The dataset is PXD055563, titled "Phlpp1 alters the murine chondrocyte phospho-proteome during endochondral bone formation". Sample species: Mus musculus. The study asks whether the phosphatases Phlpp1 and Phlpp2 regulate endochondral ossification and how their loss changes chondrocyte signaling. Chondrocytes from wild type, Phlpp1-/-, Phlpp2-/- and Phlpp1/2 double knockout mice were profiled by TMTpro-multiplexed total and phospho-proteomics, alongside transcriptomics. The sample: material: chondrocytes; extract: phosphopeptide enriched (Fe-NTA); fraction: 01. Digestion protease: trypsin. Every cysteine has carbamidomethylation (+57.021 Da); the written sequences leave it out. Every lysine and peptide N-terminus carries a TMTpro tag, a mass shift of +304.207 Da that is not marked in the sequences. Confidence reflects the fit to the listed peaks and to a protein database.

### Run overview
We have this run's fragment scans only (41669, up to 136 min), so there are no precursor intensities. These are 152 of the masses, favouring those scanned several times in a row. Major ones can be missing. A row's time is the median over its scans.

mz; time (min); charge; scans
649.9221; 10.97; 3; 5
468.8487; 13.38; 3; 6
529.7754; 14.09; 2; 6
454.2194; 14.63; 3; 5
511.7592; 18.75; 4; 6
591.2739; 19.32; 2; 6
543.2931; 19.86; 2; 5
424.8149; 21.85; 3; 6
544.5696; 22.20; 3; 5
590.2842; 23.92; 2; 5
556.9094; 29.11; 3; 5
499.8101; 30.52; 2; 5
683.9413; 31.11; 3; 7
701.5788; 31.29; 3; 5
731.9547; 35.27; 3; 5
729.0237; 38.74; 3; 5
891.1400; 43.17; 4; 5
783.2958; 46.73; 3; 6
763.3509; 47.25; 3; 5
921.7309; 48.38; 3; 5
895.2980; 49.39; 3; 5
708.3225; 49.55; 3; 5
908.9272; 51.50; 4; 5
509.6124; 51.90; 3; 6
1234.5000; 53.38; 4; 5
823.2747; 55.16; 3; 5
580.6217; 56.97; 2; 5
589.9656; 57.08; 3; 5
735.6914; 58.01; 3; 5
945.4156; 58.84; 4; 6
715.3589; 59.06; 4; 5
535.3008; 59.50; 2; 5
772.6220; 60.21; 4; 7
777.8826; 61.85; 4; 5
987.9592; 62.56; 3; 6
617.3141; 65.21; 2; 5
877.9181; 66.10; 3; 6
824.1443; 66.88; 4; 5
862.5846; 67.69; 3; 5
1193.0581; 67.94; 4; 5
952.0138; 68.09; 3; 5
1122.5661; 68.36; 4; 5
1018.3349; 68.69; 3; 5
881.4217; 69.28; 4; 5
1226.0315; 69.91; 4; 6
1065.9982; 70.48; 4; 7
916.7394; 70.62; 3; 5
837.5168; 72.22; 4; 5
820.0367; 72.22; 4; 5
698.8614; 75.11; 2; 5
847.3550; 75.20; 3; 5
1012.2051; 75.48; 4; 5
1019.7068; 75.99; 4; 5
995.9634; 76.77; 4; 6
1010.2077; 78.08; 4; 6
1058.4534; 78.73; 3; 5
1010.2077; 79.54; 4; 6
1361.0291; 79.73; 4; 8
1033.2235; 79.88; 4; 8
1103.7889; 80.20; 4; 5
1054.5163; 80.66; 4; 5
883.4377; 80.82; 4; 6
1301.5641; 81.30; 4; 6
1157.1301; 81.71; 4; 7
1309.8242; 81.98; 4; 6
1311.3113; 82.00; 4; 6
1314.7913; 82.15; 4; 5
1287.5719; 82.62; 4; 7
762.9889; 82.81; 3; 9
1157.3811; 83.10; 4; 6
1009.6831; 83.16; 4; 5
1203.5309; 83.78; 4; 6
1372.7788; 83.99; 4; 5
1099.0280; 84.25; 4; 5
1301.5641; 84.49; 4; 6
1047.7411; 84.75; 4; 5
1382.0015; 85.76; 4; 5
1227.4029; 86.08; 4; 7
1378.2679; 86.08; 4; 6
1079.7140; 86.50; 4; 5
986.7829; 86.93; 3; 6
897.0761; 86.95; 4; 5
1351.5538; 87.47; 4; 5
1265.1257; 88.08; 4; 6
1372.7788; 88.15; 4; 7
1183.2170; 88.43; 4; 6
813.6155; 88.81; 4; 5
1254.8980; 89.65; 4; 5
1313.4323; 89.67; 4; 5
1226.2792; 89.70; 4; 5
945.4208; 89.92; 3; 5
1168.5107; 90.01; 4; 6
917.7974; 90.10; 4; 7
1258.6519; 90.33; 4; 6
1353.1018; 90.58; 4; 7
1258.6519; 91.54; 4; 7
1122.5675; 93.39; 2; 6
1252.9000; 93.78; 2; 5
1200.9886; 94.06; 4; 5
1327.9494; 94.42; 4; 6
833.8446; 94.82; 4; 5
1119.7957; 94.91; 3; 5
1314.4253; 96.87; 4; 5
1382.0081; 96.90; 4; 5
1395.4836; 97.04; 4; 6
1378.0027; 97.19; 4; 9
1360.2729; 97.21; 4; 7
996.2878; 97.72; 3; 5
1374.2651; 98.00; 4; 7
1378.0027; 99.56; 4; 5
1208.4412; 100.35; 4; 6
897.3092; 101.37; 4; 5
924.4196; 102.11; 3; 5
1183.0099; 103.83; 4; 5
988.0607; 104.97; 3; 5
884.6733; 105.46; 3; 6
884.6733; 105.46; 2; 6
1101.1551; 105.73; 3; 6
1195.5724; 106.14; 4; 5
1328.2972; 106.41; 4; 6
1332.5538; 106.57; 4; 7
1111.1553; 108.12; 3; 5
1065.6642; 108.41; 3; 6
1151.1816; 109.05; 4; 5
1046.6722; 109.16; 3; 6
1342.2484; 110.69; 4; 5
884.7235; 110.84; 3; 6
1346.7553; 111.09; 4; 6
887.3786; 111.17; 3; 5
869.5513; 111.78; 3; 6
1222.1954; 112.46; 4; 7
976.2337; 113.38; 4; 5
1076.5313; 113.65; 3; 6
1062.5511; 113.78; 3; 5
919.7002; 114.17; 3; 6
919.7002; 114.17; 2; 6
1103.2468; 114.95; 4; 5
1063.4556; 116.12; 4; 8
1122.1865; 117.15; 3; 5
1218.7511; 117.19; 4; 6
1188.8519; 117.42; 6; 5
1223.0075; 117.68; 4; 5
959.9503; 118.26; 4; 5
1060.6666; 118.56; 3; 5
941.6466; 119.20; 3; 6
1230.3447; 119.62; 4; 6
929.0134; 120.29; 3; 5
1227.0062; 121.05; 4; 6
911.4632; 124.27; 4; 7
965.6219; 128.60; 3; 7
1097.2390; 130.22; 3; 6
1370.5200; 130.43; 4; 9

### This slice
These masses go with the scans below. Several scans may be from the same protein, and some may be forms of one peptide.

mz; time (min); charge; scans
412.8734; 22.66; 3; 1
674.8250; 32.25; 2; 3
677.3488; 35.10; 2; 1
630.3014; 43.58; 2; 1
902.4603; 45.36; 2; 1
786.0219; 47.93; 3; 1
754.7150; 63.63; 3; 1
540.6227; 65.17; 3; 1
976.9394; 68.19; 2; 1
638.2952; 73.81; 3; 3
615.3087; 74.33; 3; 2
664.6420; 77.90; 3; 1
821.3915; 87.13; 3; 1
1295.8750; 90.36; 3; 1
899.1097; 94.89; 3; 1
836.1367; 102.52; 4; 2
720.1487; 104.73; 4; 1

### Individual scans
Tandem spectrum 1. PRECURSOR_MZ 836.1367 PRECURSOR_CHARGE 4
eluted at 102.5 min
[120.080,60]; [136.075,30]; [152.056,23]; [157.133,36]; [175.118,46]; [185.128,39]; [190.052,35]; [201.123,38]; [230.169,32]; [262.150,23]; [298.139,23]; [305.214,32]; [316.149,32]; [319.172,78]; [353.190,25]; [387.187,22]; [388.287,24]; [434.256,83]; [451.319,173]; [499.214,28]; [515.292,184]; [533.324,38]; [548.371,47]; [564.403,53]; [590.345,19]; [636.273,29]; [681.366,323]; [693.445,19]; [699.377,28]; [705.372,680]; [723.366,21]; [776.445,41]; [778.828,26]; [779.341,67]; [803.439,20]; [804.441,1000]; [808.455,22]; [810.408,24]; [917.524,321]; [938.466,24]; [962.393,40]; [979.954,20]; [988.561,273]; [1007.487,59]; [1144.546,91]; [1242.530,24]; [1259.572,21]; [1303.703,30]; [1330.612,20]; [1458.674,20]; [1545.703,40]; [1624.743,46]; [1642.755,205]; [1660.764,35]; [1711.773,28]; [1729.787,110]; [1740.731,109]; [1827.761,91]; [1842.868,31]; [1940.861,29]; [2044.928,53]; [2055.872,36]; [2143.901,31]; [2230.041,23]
Peptide call: EVGDVIALSDISPSGAADHS[Phospho]QEPS[Phospho]PVGSR
Est. probability: 90%
Alternatives: EVGDVIALSDIS[Phospho]PSGAADHSQEPS[Phospho]PVGSR (10%)
Same sequence; the site is what is uncertain.
Source protein: Protein Aster-A (Gramd1a, Q8VEF1)
Assignments for the leading candidate: int(IA-CO) 157.133; y1 175.118; int(IA) 185.128; int(LS) 201.123; y2 262.150; int(LSD-H2O) 298.139; intact tag 305.214; int(LSD) 316.149; y3 319.172; int(ALSD) 387.187; b1 434.256; int(PSGAAD) 499.214; y5 515.292; b2 533.324; b3 590.345; y7-H3PO4 681.366; b4 705.372; a5 776.445; y15-H3PO4++ 778.828; y7 779.341; b5 804.441; y8-H3PO4 810.408; b6 917.524; y9-H3PO4 938.466; b7 988.561; b20-H2O++ 1144.546; y11-H3PO4 1242.530; b10 1303.703; b23++ 1330.612; y17-H3PO4 1740.731; y18-H3PO4 1827.761; y19-H3PO4 1940.861; y20-H3PO4 2055.872

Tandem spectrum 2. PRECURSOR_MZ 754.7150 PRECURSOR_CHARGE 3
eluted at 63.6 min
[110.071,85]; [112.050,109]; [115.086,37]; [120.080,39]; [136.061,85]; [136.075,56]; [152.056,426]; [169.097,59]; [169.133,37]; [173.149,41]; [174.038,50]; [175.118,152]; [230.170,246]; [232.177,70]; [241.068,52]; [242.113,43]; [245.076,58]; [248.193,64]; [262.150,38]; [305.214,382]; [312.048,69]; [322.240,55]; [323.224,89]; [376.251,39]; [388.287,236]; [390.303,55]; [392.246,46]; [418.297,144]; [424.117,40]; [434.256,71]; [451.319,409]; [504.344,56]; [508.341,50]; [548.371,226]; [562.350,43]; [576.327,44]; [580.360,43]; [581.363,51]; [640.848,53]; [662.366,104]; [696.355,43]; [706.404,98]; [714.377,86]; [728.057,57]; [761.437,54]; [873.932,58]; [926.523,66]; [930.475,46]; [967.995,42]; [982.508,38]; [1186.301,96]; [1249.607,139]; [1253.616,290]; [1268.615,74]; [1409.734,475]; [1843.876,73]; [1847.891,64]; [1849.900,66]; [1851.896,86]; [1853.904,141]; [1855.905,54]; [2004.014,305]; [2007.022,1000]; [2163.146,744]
Peptide call: LYSSEES[Phospho]RPYTNK
Est. probability: 55%
Alternatives: LYSS[Phospho]EESRPYTNK (25%); LYS[Phospho]SEESRPYTNK (15%)
Same sequence; the site is what is uncertain.
Source protein: Cyclin-dependent kinase 13 (Cdk13, Q69ZA1)
Assignments for the leading candidate: immonium Y 136.075; intact tag 305.214; a1 390.303; b1 418.297; y1 451.319; y7-H3PO4++ 576.327; b2 581.363; y8-H3PO4++ 640.848; y12-H3PO4++ 873.932; y5 926.523; y9-H3PO4 1409.734

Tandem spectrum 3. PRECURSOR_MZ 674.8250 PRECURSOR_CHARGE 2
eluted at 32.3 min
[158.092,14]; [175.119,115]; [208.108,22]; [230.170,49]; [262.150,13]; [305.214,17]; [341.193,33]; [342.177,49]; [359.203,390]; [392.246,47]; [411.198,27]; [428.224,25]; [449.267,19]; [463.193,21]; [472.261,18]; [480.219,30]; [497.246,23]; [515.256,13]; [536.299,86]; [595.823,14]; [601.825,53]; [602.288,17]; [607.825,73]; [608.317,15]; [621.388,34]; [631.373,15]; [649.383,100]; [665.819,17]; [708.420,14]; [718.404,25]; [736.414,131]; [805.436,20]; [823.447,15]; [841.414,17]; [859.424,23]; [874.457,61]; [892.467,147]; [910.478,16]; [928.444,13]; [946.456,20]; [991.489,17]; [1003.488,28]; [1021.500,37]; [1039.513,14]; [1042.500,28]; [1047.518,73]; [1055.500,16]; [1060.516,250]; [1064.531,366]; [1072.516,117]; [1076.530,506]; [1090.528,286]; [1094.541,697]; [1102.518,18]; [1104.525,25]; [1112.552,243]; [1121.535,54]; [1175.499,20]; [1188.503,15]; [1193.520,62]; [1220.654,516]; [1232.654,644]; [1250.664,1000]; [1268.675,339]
Peptide call: SGSISSS[Phospho]PSR
Est. probability: 99%
Alternatives: none in contention
Source protein: Delta(14)-sterol reductase LBR (Lbr, Q3U9G9)
Assignments: y1-NH3 158.092; y1 175.119; y2 262.150; intact tag 305.214; y3-H2O 341.193; y3-NH3 342.177; y3 359.203; b1 392.246; y4-H3PO4 428.224; b2 449.267; y5-H3PO4 515.256; b3 536.299; y6-H3PO4 602.288; a4 621.388; b4-H2O 631.373; b4 649.383; precursor-H2O++ 665.819; a5 708.420; b5-H2O 718.404; b5 736.414; b6-H2O 805.436; b6 823.447; y9-H3PO4 859.424; b7-H3PO4 892.467

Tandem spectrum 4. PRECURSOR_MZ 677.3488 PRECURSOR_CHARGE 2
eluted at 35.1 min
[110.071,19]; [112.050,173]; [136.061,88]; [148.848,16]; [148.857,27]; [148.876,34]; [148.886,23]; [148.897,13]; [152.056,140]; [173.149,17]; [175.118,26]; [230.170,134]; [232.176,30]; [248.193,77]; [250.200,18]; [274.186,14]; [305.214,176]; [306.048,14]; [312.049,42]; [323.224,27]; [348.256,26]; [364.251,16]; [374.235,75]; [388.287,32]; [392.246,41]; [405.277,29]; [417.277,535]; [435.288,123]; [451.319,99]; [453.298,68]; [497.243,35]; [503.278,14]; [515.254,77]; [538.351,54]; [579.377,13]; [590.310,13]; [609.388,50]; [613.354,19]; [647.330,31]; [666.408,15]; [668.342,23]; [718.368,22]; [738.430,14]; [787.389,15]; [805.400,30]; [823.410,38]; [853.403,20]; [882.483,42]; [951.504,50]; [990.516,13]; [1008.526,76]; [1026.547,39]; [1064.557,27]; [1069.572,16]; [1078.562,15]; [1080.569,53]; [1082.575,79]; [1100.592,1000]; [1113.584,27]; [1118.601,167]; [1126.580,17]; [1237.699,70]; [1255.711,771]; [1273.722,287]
Peptide call: S[Phospho]GSEASK
Est. probability: 75%
Alternatives: SGS[Phospho]EASK (15%)
Same sequence; the site is what is uncertain.
Source protein: Cyclin-dependent kinase 13 (Cdk13, Q69ZA1)
Assignments for the leading candidate: intact tag 305.214; y1 451.319; y2 538.351; y3 609.388; b4-H3PO4 647.330; precursor-H2O++ 668.342; b5-H3PO4 718.368; y4 738.430; b6-H3PO4 805.400; y6 882.483

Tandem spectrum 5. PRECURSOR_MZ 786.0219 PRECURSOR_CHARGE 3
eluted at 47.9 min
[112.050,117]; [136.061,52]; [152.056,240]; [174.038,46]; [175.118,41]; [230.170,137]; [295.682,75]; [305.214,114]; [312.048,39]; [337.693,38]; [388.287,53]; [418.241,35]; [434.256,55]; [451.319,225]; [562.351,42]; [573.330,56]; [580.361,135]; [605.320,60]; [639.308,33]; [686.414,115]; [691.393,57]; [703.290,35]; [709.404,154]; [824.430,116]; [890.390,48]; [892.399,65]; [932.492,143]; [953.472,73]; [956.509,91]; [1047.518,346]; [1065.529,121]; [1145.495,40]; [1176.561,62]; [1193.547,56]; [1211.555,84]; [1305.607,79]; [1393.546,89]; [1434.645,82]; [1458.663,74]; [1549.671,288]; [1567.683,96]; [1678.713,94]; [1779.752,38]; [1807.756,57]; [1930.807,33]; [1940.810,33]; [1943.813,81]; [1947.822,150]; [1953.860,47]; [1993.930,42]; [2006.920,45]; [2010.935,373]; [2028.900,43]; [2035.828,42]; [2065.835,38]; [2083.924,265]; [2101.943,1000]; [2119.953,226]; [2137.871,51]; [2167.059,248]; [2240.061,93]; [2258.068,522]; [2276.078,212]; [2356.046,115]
Peptide call: ERICS[Phospho]DEEEDEEK
Est. probability: 99%
Alternatives: none in contention
Source protein: Ubinuclein-1 (Ubn1, Q4G0F8)
Assignments: b2++ 295.682; intact tag 305.214; b1 434.256; y1 451.319; y2-H2O 562.351; b2-NH3 573.330; y2 580.361; b3-NH3 686.414; y3-H2O 691.393; y3 709.404; y4 824.430; b5-H3PO4 932.492; y5 953.472; b6-H3PO4 1047.518; b6 1145.495; b7-H3PO4 1176.561; y7-H2O 1193.547; y7 1211.555; b8-H3PO4 1305.607; b9-H3PO4 1434.645; b10-H3PO4 1549.671; b11-H3PO4 1678.713; b12-H3PO4 1807.756; precursor 2356.046

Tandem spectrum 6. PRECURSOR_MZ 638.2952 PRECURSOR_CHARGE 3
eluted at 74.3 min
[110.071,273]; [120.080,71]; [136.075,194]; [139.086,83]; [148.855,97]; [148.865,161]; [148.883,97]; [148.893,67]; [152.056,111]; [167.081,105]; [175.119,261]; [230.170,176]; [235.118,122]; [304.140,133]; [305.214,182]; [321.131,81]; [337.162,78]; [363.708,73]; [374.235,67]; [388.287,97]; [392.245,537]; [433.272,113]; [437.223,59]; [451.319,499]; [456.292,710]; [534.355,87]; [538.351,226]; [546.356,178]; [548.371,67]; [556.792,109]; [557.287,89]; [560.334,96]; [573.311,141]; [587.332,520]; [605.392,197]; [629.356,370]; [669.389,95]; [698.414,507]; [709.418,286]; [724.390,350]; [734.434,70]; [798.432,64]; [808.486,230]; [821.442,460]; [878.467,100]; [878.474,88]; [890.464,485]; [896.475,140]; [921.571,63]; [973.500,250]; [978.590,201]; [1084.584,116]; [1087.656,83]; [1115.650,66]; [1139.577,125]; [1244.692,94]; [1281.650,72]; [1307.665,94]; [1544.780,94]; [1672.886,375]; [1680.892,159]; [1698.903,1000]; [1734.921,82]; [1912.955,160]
Peptide call: SPAS[Phospho]PTS[Phospho]PHMPALR
Est. probability: 98%
Alternatives: none in contention
Source protein: SRY (sex determining region Y)-box 5 (Sox5, B2KFM9)
Assignments: immonium H 110.071; y1 175.119; intact tag 305.214; b1 392.245; y4 456.292; b3 560.334; y5 587.332; b4-H3PO4 629.356; y6 724.390; y7 821.442; y8-H3PO4 890.464

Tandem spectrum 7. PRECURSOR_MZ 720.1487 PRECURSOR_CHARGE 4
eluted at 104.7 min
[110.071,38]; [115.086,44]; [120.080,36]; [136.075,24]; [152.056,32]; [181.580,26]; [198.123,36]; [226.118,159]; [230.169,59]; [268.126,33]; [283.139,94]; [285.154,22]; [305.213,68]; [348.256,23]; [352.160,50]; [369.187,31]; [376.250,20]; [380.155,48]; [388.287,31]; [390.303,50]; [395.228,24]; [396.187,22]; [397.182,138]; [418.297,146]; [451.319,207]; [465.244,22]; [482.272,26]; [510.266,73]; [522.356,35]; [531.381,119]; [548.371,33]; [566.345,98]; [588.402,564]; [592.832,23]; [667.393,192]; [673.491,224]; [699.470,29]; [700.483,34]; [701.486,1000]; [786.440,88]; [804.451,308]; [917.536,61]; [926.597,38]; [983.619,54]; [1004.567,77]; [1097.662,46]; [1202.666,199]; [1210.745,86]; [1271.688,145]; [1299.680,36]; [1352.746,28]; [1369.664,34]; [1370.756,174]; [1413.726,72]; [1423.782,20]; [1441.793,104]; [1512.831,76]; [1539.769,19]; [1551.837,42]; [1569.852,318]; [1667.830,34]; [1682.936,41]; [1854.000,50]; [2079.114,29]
Peptide call: LLGLPQGNLGAAVS[Phospho]PTSIHTDK
Est. probability: 95%
Alternatives: none in contention
Source protein: SRY (sex determining region Y)-box 5 (Sox5, B2KFM9)
Assignments: immonium H 110.071; int(PQ-CO) 198.123; int(PQ) 226.118; int(PQG) 283.139; int(GNL) 285.154; intact tag 305.213; a1 390.303; int(PQGN) 397.182; b1 418.297; y1 451.319; int(PQGNL) 510.266; b2 531.381; y2 566.345; b3 588.402; y8-H2O++ 592.832; y3 667.393; a4 673.491; b4 701.486; y4-H2O 786.440; y4 804.451; y5 917.536; b6 926.597; b7 983.619; y6 1004.567; b8 1097.662; y8 1202.666; b9 1210.745; y9-H3PO4 1271.688; y9 1369.664; y10-H3PO4 1370.756; y11-H3PO4 1441.793; y12-H3PO4 1512.831; y11 1539.769; y13-H3PO4 1569.852; y13 1667.830; y14-H3PO4 1682.936; y16-H3PO4 1854.000; y18-H3PO4 2079.114

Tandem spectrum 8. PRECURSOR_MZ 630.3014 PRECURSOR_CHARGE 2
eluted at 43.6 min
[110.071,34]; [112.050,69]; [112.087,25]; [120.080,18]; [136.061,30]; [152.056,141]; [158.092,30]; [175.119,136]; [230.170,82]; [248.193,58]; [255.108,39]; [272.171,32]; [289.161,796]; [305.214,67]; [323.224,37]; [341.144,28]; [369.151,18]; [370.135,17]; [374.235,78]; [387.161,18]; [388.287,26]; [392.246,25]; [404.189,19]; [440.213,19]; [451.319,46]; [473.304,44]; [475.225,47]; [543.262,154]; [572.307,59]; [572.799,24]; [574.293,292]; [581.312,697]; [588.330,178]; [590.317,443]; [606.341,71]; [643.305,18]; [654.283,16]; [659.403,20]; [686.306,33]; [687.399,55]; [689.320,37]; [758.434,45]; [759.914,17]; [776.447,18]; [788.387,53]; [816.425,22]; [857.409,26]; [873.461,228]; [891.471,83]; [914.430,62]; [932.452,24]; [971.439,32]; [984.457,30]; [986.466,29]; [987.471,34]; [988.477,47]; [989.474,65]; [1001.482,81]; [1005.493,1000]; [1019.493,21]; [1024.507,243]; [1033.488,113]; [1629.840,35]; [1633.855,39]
Peptide call: S[Phospho]VDVADNR
Est. probability: 99%
Alternatives: none in contention
Source protein: Ankyrin repeat and SOCS box protein 3 (Asb3, Q9WV72)
Assignments: immonium R-NH3 112.087; y1-NH3 158.092; y1 175.119; y2 289.161; intact tag 305.214; y3-NH3 387.161; y3 404.189; b2-H3PO4 473.304; y4 475.225; y5 574.293; precursor-H3PO4++ 581.312; b3-H3PO4 588.330; b3 686.306; b4-H3PO4 687.399; y6 689.320; b5-H3PO4 758.434; y7 788.387; b6-H3PO4 873.461; b6 971.439

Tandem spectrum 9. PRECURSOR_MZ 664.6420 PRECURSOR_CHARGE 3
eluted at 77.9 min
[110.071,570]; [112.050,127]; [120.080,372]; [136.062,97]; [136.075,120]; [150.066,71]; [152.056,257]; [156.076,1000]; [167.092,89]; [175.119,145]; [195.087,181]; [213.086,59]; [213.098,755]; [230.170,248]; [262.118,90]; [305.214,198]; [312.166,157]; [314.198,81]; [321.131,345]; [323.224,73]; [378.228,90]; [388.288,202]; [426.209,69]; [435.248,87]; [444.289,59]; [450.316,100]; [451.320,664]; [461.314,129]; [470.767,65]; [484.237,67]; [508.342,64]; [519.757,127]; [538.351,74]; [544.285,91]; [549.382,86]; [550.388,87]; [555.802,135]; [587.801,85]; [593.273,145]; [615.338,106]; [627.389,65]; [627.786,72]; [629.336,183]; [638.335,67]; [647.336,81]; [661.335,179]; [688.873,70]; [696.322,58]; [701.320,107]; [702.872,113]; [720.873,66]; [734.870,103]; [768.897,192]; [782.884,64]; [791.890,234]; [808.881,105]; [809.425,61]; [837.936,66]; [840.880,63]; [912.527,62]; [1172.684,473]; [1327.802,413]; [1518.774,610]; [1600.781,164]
Peptide call: RPS[Phospho]QNAM[Oxidation]SFFNVGH
Est. probability: 99%
Alternatives: none in contention
Source protein: Oxysterol-binding protein-related protein 11 (Osbpl11, Q8CI95)
Assignments: immonium H 110.071; immonium F 120.080; y1 156.076; y2-H2O 195.087; y2 213.098; int(FN) 262.118; intact tag 305.214; y3 312.166; b3-H3PO4++ 314.198; b4-H3PO4++ 378.228; y4 426.209; b5-H3PO4++ 435.248; b1 461.314; b6-H3PO4++ 470.767; b5++ 484.237; b6++ 519.757; b7-H3PO4++ 544.285; b8-H3PO4++ 587.801; b7++ 593.273; b3-H3PO4 627.389; b8-H2O++ 627.786; b9-H3PO4++ 661.335; b9-H2O++ 701.320; b10-H3PO4++ 734.870; b11-H3PO4++ 791.890; b11++ 840.880

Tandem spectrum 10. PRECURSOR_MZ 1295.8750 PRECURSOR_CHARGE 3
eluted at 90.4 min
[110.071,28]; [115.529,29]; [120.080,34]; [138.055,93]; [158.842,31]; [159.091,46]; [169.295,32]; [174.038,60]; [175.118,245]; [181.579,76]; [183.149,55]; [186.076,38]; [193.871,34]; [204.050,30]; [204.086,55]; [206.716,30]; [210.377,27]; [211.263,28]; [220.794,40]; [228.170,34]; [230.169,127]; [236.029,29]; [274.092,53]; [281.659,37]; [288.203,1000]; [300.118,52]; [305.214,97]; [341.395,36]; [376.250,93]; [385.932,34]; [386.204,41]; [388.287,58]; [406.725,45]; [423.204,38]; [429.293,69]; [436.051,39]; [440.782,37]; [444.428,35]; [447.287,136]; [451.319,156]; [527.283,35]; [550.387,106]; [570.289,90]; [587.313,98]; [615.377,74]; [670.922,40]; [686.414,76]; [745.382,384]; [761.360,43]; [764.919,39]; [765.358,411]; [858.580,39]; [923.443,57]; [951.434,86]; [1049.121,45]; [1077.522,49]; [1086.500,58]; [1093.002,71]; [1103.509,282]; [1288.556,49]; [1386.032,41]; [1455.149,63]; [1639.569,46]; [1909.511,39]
Peptide call: unassigned

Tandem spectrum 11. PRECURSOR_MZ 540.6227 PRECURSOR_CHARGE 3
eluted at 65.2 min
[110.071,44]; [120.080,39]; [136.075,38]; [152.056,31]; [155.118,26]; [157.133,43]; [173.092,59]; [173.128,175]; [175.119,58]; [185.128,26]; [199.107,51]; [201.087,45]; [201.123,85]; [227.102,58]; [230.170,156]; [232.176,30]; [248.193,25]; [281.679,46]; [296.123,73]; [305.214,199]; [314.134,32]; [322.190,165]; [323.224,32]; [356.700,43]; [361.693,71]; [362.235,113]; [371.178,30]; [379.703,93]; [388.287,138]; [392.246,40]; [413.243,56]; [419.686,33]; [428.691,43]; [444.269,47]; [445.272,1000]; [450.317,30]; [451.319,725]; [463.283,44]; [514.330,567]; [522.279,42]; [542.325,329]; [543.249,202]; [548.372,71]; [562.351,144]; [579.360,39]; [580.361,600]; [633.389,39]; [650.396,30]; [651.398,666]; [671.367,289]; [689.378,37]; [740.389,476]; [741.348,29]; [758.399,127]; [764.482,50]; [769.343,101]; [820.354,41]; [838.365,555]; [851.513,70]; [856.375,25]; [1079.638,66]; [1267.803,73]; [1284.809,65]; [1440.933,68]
Peptide call: GT[Phospho]PESLAEK
Est. probability: 99%
Alternatives: none in contention
Source protein: SRY (sex determining region Y)-box 5 (Sox5, B2KFM9) (or a close relative)
Assignments: int(LA-CO) 157.133; int(AE-CO) 173.092; int(SL-CO) 173.128; int(LA) 185.128; int(PE-CO) 199.107; int(AE) 201.087; int(SL) 201.123; int(PE) 227.102; y2-H2O++ 281.679; int(PES-H2O) 296.123; intact tag 305.214; int(PES) 314.134; b1 362.235; b2-H3PO4 445.272; y1 451.319; b3-H3PO4 542.325; b2 543.249; y2-H2O 562.351; y2 580.361; y3-H2O 633.389; y3 651.398; b4-H3PO4 671.367; a4 741.348; b5-H3PO4 758.399; y4 764.482; b4 769.343; b5-H2O 838.365; y5 851.513; b5 856.375

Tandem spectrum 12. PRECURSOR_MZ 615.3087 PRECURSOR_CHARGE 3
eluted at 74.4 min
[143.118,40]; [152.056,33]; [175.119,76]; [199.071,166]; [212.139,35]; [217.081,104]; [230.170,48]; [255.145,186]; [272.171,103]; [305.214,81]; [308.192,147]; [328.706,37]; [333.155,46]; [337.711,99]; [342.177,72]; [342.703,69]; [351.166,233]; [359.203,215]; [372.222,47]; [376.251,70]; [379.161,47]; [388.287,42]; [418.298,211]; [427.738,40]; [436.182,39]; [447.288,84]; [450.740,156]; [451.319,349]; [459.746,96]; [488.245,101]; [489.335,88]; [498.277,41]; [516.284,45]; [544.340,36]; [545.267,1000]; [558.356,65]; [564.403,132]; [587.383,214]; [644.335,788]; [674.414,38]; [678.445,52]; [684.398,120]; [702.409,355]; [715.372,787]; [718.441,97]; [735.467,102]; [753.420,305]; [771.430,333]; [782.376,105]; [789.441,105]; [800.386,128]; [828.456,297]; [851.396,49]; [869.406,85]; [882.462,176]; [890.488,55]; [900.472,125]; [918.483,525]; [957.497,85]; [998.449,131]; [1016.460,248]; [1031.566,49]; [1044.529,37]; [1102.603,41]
Peptide call: LAS[Phospho]GSSELAVGESPR
Est. probability: 99%
Alternatives: none in contention
Source protein: Sorting nexin 7 (Snx7, F8WI30)
Assignments: y1 175.119; int(SE-H2O) 199.071; int(SE) 217.081; y2-NH3 255.145; y2 272.171; intact tag 305.214; y3-NH3 342.177; y3 359.203; b1 418.298; y4 488.245; b2 489.335; y5 545.267; b3-H3PO4 558.356; y6 644.335; b5-H3PO4 702.409; y7 715.372; b5-H2O 782.376; b6-H3PO4 789.441; b5 800.386; y8 828.456; b6-H2O 869.406; b7-H3PO4 918.483; y9 957.497; b7-H2O 998.449; b7 1016.460; b8-H3PO4 1031.566; y10 1044.529; b9-H3PO4 1102.603

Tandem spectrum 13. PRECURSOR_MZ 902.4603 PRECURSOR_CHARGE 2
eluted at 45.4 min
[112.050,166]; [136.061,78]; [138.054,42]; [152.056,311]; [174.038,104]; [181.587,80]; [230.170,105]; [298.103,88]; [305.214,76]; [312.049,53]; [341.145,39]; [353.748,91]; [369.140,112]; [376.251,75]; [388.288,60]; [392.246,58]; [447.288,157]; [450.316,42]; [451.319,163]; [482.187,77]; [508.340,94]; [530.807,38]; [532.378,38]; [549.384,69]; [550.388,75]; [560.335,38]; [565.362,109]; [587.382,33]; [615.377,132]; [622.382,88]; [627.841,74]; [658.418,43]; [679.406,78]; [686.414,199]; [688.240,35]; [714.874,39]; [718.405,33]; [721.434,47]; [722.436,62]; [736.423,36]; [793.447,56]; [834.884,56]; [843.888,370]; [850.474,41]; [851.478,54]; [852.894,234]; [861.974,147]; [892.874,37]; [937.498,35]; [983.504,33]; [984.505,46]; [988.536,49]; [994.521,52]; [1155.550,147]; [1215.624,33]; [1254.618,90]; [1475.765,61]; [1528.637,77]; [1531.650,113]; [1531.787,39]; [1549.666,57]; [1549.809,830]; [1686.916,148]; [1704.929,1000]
Peptide call: SVS[Phospho]ASHEGDVK
Est. probability: 60%
Alternatives: SVSAS[Phospho]HEGDVK (30%)
Same sequence; the site is what is uncertain.
Source protein: Delta(14)-sterol reductase LBR (Lbr, Q3U9G9)
Assignments for the leading candidate: intact tag 305.214; b1 392.246; y1 451.319; y2-H2O 532.378; y2 550.388; b3-H3PO4 560.335; b5-H3PO4 718.405; y4 722.436; y5 851.478; b7-H3PO4 984.505; y6 988.536; y9-H3PO4 1215.624

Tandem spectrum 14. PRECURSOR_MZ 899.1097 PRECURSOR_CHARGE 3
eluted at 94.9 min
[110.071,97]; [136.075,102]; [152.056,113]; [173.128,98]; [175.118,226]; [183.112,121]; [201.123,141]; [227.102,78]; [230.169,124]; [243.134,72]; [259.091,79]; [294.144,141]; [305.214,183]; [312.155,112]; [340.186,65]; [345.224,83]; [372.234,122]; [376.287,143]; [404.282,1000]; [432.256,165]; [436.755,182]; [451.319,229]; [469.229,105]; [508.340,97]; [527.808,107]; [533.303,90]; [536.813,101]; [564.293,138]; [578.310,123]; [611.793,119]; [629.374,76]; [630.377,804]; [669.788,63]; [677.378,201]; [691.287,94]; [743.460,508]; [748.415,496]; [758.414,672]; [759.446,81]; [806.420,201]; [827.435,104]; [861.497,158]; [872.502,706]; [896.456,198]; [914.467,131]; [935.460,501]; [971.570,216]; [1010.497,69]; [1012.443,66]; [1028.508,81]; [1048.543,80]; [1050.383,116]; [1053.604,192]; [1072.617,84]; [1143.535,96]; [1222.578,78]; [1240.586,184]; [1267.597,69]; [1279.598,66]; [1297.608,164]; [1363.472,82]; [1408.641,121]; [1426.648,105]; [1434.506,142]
Peptide call: VPEIEVTVEGPN[Deamidated]NS[Phospho]SPQTSAVR
Est. probability: 70%
Alternatives: VPEIEVTVEGPNN[Deamidated]S[Phospho]SPQTSAVR (20%)
Source protein: General transcription factor II-I (Gtf2i, Q9ESZ8)
Assignments for the leading candidate: int(VT-CO) 173.128; y1 175.118; int(VT-H2O) 183.112; int(VT) 201.123; int(PE) 227.102; int(EI) 243.134; intact tag 305.214; int(PEI) 340.186; y3 345.224; a1 376.287; b1 404.282; y4 432.256; int(PEIE) 469.229; y5 533.303; b3 630.377; y12++ 669.788; b4 743.460; y7 758.414; y8-H2O 827.435; b5 872.502; y9-H3PO4 914.467; b6 971.570; y9 1012.443; y10-H3PO4 1028.508; b7 1072.617; y11-H3PO4 1143.535; y12-H3PO4 1240.586; y13-H3PO4 1297.608; y14-H3PO4 1426.648

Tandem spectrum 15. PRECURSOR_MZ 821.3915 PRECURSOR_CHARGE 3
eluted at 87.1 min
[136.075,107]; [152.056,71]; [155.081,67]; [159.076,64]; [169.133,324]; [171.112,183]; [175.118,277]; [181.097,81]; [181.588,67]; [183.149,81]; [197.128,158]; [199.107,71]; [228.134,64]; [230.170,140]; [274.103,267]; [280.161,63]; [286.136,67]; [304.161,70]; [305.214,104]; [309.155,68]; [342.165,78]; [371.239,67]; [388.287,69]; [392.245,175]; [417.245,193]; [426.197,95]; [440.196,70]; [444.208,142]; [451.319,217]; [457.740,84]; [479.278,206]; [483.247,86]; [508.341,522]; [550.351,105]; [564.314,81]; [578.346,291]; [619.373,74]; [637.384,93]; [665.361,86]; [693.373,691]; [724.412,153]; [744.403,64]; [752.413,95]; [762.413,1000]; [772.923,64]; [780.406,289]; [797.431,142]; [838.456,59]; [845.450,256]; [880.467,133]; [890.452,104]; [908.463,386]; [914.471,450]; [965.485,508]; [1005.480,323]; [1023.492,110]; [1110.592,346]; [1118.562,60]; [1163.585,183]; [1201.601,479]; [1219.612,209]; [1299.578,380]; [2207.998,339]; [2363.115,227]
Peptide call: SSVDSQGPTPVCT[Phospho]PTFLER
Est. probability: 99%
Alternatives: none in contention
Source protein: MKI67 FHA domain-interacting nucleolar phosphoprotein (Nifk, Q91VE6)
Assignments: int(GP) 155.081; int(PV-CO) 169.133; int(PT-CO) 171.112; y1 175.118; int(PT-H2O) 181.097; int(PV) 197.128; int(PT) 199.107; y2 304.161; intact tag 305.214; b1 392.245; y3 417.245; b2 479.278; a3 550.351; y4 564.314; b3 578.346; y5 665.361; b4 693.373; y6-H2O 744.403; a5 752.413; y6 762.413; b5 780.406; y7-H3PO4 845.450; a6 880.467; b6-H2O 890.452; b6 908.463; b7 965.485; y8-H3PO4 1005.480; b9 1163.585; y10-H3PO4 1201.601; y10 1299.578

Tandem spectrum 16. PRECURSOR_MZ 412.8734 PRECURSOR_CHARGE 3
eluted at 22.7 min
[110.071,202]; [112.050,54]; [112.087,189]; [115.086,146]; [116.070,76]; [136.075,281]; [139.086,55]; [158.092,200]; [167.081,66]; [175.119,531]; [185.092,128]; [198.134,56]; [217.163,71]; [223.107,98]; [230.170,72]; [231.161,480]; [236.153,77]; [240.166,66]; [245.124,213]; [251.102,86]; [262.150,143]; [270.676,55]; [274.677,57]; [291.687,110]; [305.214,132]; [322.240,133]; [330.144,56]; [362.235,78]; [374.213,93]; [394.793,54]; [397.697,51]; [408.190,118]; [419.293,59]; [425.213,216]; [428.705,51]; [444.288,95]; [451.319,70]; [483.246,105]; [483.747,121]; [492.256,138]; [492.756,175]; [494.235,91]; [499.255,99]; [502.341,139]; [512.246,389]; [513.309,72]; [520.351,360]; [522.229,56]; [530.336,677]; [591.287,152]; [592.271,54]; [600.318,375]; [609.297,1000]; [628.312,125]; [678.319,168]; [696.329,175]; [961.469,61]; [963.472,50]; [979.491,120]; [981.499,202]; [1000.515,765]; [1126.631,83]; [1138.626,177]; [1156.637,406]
Peptide call: RS[Phospho]PSYSR
Est. probability: 99%
Alternatives: none in contention
Source protein: Cyclin-dependent kinase 13 (Cdk13, Q69ZA1) (or a close relative)
Assignments: immonium R-NH3 112.087; immonium Y 136.075; y1-NH3 158.092; int(PS-H2O) 167.081; y1 175.119; int(PS) 185.092; int(SY-CO) 223.107; b1++ 231.161; y2-NH3 245.124; int(SY) 251.102; y2 262.150; intact tag 305.214; b4-H2O++ 397.697; y3-NH3 408.190; y3 425.213; y4-H2O 494.235; y4 512.246; b2-H3PO4 530.336; y5-H2O 591.287; y5-NH3 592.271; a2 600.318; y5 609.297; b2 628.312; y6-H3PO4 678.319

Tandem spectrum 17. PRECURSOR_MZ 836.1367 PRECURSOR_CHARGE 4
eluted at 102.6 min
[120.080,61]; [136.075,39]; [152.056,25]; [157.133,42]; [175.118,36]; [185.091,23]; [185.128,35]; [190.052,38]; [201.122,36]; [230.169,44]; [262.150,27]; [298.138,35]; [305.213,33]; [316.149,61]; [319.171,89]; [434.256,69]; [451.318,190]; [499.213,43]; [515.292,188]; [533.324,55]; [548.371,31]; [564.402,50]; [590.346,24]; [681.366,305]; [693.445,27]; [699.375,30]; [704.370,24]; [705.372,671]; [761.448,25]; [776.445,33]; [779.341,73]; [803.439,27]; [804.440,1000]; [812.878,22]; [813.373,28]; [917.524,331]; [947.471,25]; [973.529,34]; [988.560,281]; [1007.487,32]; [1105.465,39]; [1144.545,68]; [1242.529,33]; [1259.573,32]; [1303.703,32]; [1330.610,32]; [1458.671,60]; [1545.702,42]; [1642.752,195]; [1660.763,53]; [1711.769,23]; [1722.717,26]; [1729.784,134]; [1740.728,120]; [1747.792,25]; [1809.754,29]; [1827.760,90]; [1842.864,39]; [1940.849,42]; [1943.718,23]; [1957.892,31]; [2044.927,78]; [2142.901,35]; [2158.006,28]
The same precursor as scan 1 and at about the same time. Shared peaks include that scan's b7, b10, b23++, y1, y2, y3, y5 and y7.
Peptide call: EVGDVIALSDISPSGAADHS[Phospho]QEPS[Phospho]PVGSR
Est. probability: 80%
Alternatives: EVGDVIALSDIS[Phospho]PSGAADHSQEPS[Phospho]PVGSR (15%)
Same sequence; the site is what is uncertain.
Source protein: Protein Aster-A (Gramd1a, Q8VEF1)
Assignments for the leading candidate: int(IA-CO) 157.133; y1 175.118; int(SP) 185.091; int(IA) 185.128; int(LS) 201.122; y2 262.150; int(LSD-H2O) 298.138; intact tag 305.213; int(LSD) 316.149; y3 319.171; b1 434.256; int(PSGAAD) 499.213; y5 515.292; b2 533.324; b3 590.346; y7-H3PO4 681.366; b4 705.372; a5 776.445; y7 779.341; b5 804.440; b6 917.524; b7 988.560; y10-H3PO4 1105.465; b20-H2O++ 1144.545; y11-H3PO4 1242.529; b10 1303.703; b23++ 1330.610; y17-H3PO4 1740.728; y18-H3PO4 1827.760; y19-H3PO4 1940.849; y21-H3PO4 2142.901

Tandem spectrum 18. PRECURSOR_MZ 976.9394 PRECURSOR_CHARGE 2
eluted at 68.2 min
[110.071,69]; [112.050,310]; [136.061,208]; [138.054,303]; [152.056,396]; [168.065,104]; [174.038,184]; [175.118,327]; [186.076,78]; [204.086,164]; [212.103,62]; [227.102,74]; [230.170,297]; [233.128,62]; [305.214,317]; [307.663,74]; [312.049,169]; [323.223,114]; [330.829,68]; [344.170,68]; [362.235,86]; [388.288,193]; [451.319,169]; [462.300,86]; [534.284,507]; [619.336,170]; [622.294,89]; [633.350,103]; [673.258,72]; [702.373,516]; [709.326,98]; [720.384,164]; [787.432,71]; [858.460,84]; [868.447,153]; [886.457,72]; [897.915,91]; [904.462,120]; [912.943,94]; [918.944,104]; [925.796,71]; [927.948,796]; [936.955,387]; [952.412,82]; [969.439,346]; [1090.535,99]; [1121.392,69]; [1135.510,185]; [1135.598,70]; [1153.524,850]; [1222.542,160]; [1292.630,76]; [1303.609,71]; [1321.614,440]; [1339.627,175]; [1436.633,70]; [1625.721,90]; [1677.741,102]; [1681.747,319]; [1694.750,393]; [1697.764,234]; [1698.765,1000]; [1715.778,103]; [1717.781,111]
Peptide call: GGDVS[Phospho]PSPYSSSSWR
Est. probability: 65%
Alternatives: GGDVSPS[Phospho]PYSSSSWR (30%)
Same sequence; the site is what is uncertain.
Source protein: Cyclin-dependent kinase 13 (Cdk13, Q69ZA1)
Assignments for the leading candidate: y1 175.118; intact tag 305.214; y2-NH3 344.170; b1 362.235; b3 534.284; y5 622.294; b4 633.350; b5-H3PO4 702.373; y6 709.326; b7-H3PO4 886.457; precursor-H3PO4++ 927.948; y8-NH3 952.412; y8 969.439; y10-H2O 1135.510; y10 1153.524; y11-H3PO4 1222.542; y12-H3PO4 1321.614; y13-H3PO4 1436.633

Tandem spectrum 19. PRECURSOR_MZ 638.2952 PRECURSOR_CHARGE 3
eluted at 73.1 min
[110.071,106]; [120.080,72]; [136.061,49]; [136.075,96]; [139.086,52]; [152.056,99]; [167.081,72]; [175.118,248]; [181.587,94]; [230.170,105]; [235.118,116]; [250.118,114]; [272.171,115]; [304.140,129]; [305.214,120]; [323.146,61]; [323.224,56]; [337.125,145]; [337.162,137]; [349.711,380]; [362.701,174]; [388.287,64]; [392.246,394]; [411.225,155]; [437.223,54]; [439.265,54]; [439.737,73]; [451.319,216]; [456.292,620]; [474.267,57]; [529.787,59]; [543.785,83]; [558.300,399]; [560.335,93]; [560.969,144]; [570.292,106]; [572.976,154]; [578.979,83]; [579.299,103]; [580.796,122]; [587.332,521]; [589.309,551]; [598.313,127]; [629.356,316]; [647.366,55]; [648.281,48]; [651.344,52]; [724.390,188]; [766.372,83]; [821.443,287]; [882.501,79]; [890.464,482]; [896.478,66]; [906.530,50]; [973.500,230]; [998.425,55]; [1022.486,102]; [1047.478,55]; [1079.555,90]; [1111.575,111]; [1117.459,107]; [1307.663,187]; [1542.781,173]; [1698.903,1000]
Same precursor as scan 6. A modification may sit on another residue here, which would move the fragments between the two sites. Recurring here: scan 6's b1, b3, y1, y4, y5, y6 and y7.
Peptide call: SPASPT[Phospho]S[Phospho]PHMPALR
Est. probability: 50%
Alternatives: SPAS[Phospho]PTS[Phospho]PHMPALR (45%)
Same sequence; the site is what is uncertain.
Source protein: SRY (sex determining region Y)-box 5 (Sox5, B2KFM9)
Assignments for the leading candidate: immonium H 110.071; y1 175.118; intact tag 305.214; y6++ 362.701; b1 392.246; y7++ 411.225; y4-NH3 439.265; y4 456.292; b3 560.335; y5 587.332; b4-H2O 629.356; b4 647.366; y6 724.390; y7 821.443; y8-H3PO4 890.464

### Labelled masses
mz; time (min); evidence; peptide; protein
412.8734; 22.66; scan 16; RS[Phospho]PSYSR; Cdk13 (or a close relative)
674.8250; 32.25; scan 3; SGSISSS[Phospho]PSR; Lbr
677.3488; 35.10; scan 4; S[Phospho]GSEASK (site uncertain); Cdk13
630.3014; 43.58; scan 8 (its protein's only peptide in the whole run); S[Phospho]VDVADNR; Asb3 (rests on one peptide)
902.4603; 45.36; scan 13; SVS[Phospho]ASHEGDVK (site uncertain); Lbr
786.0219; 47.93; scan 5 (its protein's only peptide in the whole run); ERICS[Phospho]DEEEDEEK; Ubn1 (rests on one peptide)
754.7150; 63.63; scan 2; LYSSEES[Phospho]RPYTNK (site uncertain); Cdk13
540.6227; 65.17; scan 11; GT[Phospho]PESLAEK; Sox5 (or a close relative)
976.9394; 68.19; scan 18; GGDVS[Phospho]PSPYSSSSWR (site uncertain); Cdk13
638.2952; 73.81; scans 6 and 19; SPAS[Phospho]PTS[Phospho]PHMPALR; Sox5
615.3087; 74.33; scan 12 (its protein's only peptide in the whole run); LAS[Phospho]GSSELAVGESPR; Snx7 (rests on one peptide)
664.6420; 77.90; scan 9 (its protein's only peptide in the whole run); RPS[Phospho]QNAM[Oxidation]SFFNVGH; Osbpl11 (rests on one peptide)
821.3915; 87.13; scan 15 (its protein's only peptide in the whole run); SSVDSQGPTPVCT[Phospho]PTFLER; Nifk (rests on one peptide)
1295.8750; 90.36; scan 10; unlabelled; -
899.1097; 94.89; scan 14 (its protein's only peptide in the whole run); VPEIEVTVEGPN[Deamidated]NS[Phospho]SPQTSAVR (uncertain); Gtf2i (rests on one peptide)
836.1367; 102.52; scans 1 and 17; EVGDVIALSDISPSGAADHS[Phospho]QEPS[Phospho]PVGSR (site uncertain); Gramd1a
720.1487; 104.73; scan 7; LLGLPQGNLGAAVS[Phospho]PTSIHTDK; Sox5

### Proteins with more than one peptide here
- Scans 2, 4, 16 and 18: 4 peptides of Cyclin-dependent kinase 13 (Cdk13, Q69ZA1). These scans cover residues 224-230, 367-373, 380-394 and 861-873 of its 1511 residues. 1 of the peptides could also come from a close relative.
- Scans 3 and 13: 2 peptides of Delta(14)-sterol reductase LBR (Lbr, Q3U9G9). These scans cover residues 65-74 and 101-111 of its 626 residues.
- Scans 6, 7, 11 and 19: 3 peptides of SRY (sex determining region Y)-box 5 (Sox5, B2KFM9). These scans cover residues 190-198, 357-378 and 408-421 of its 763 residues. 1 of the peptides could also come from a close relative.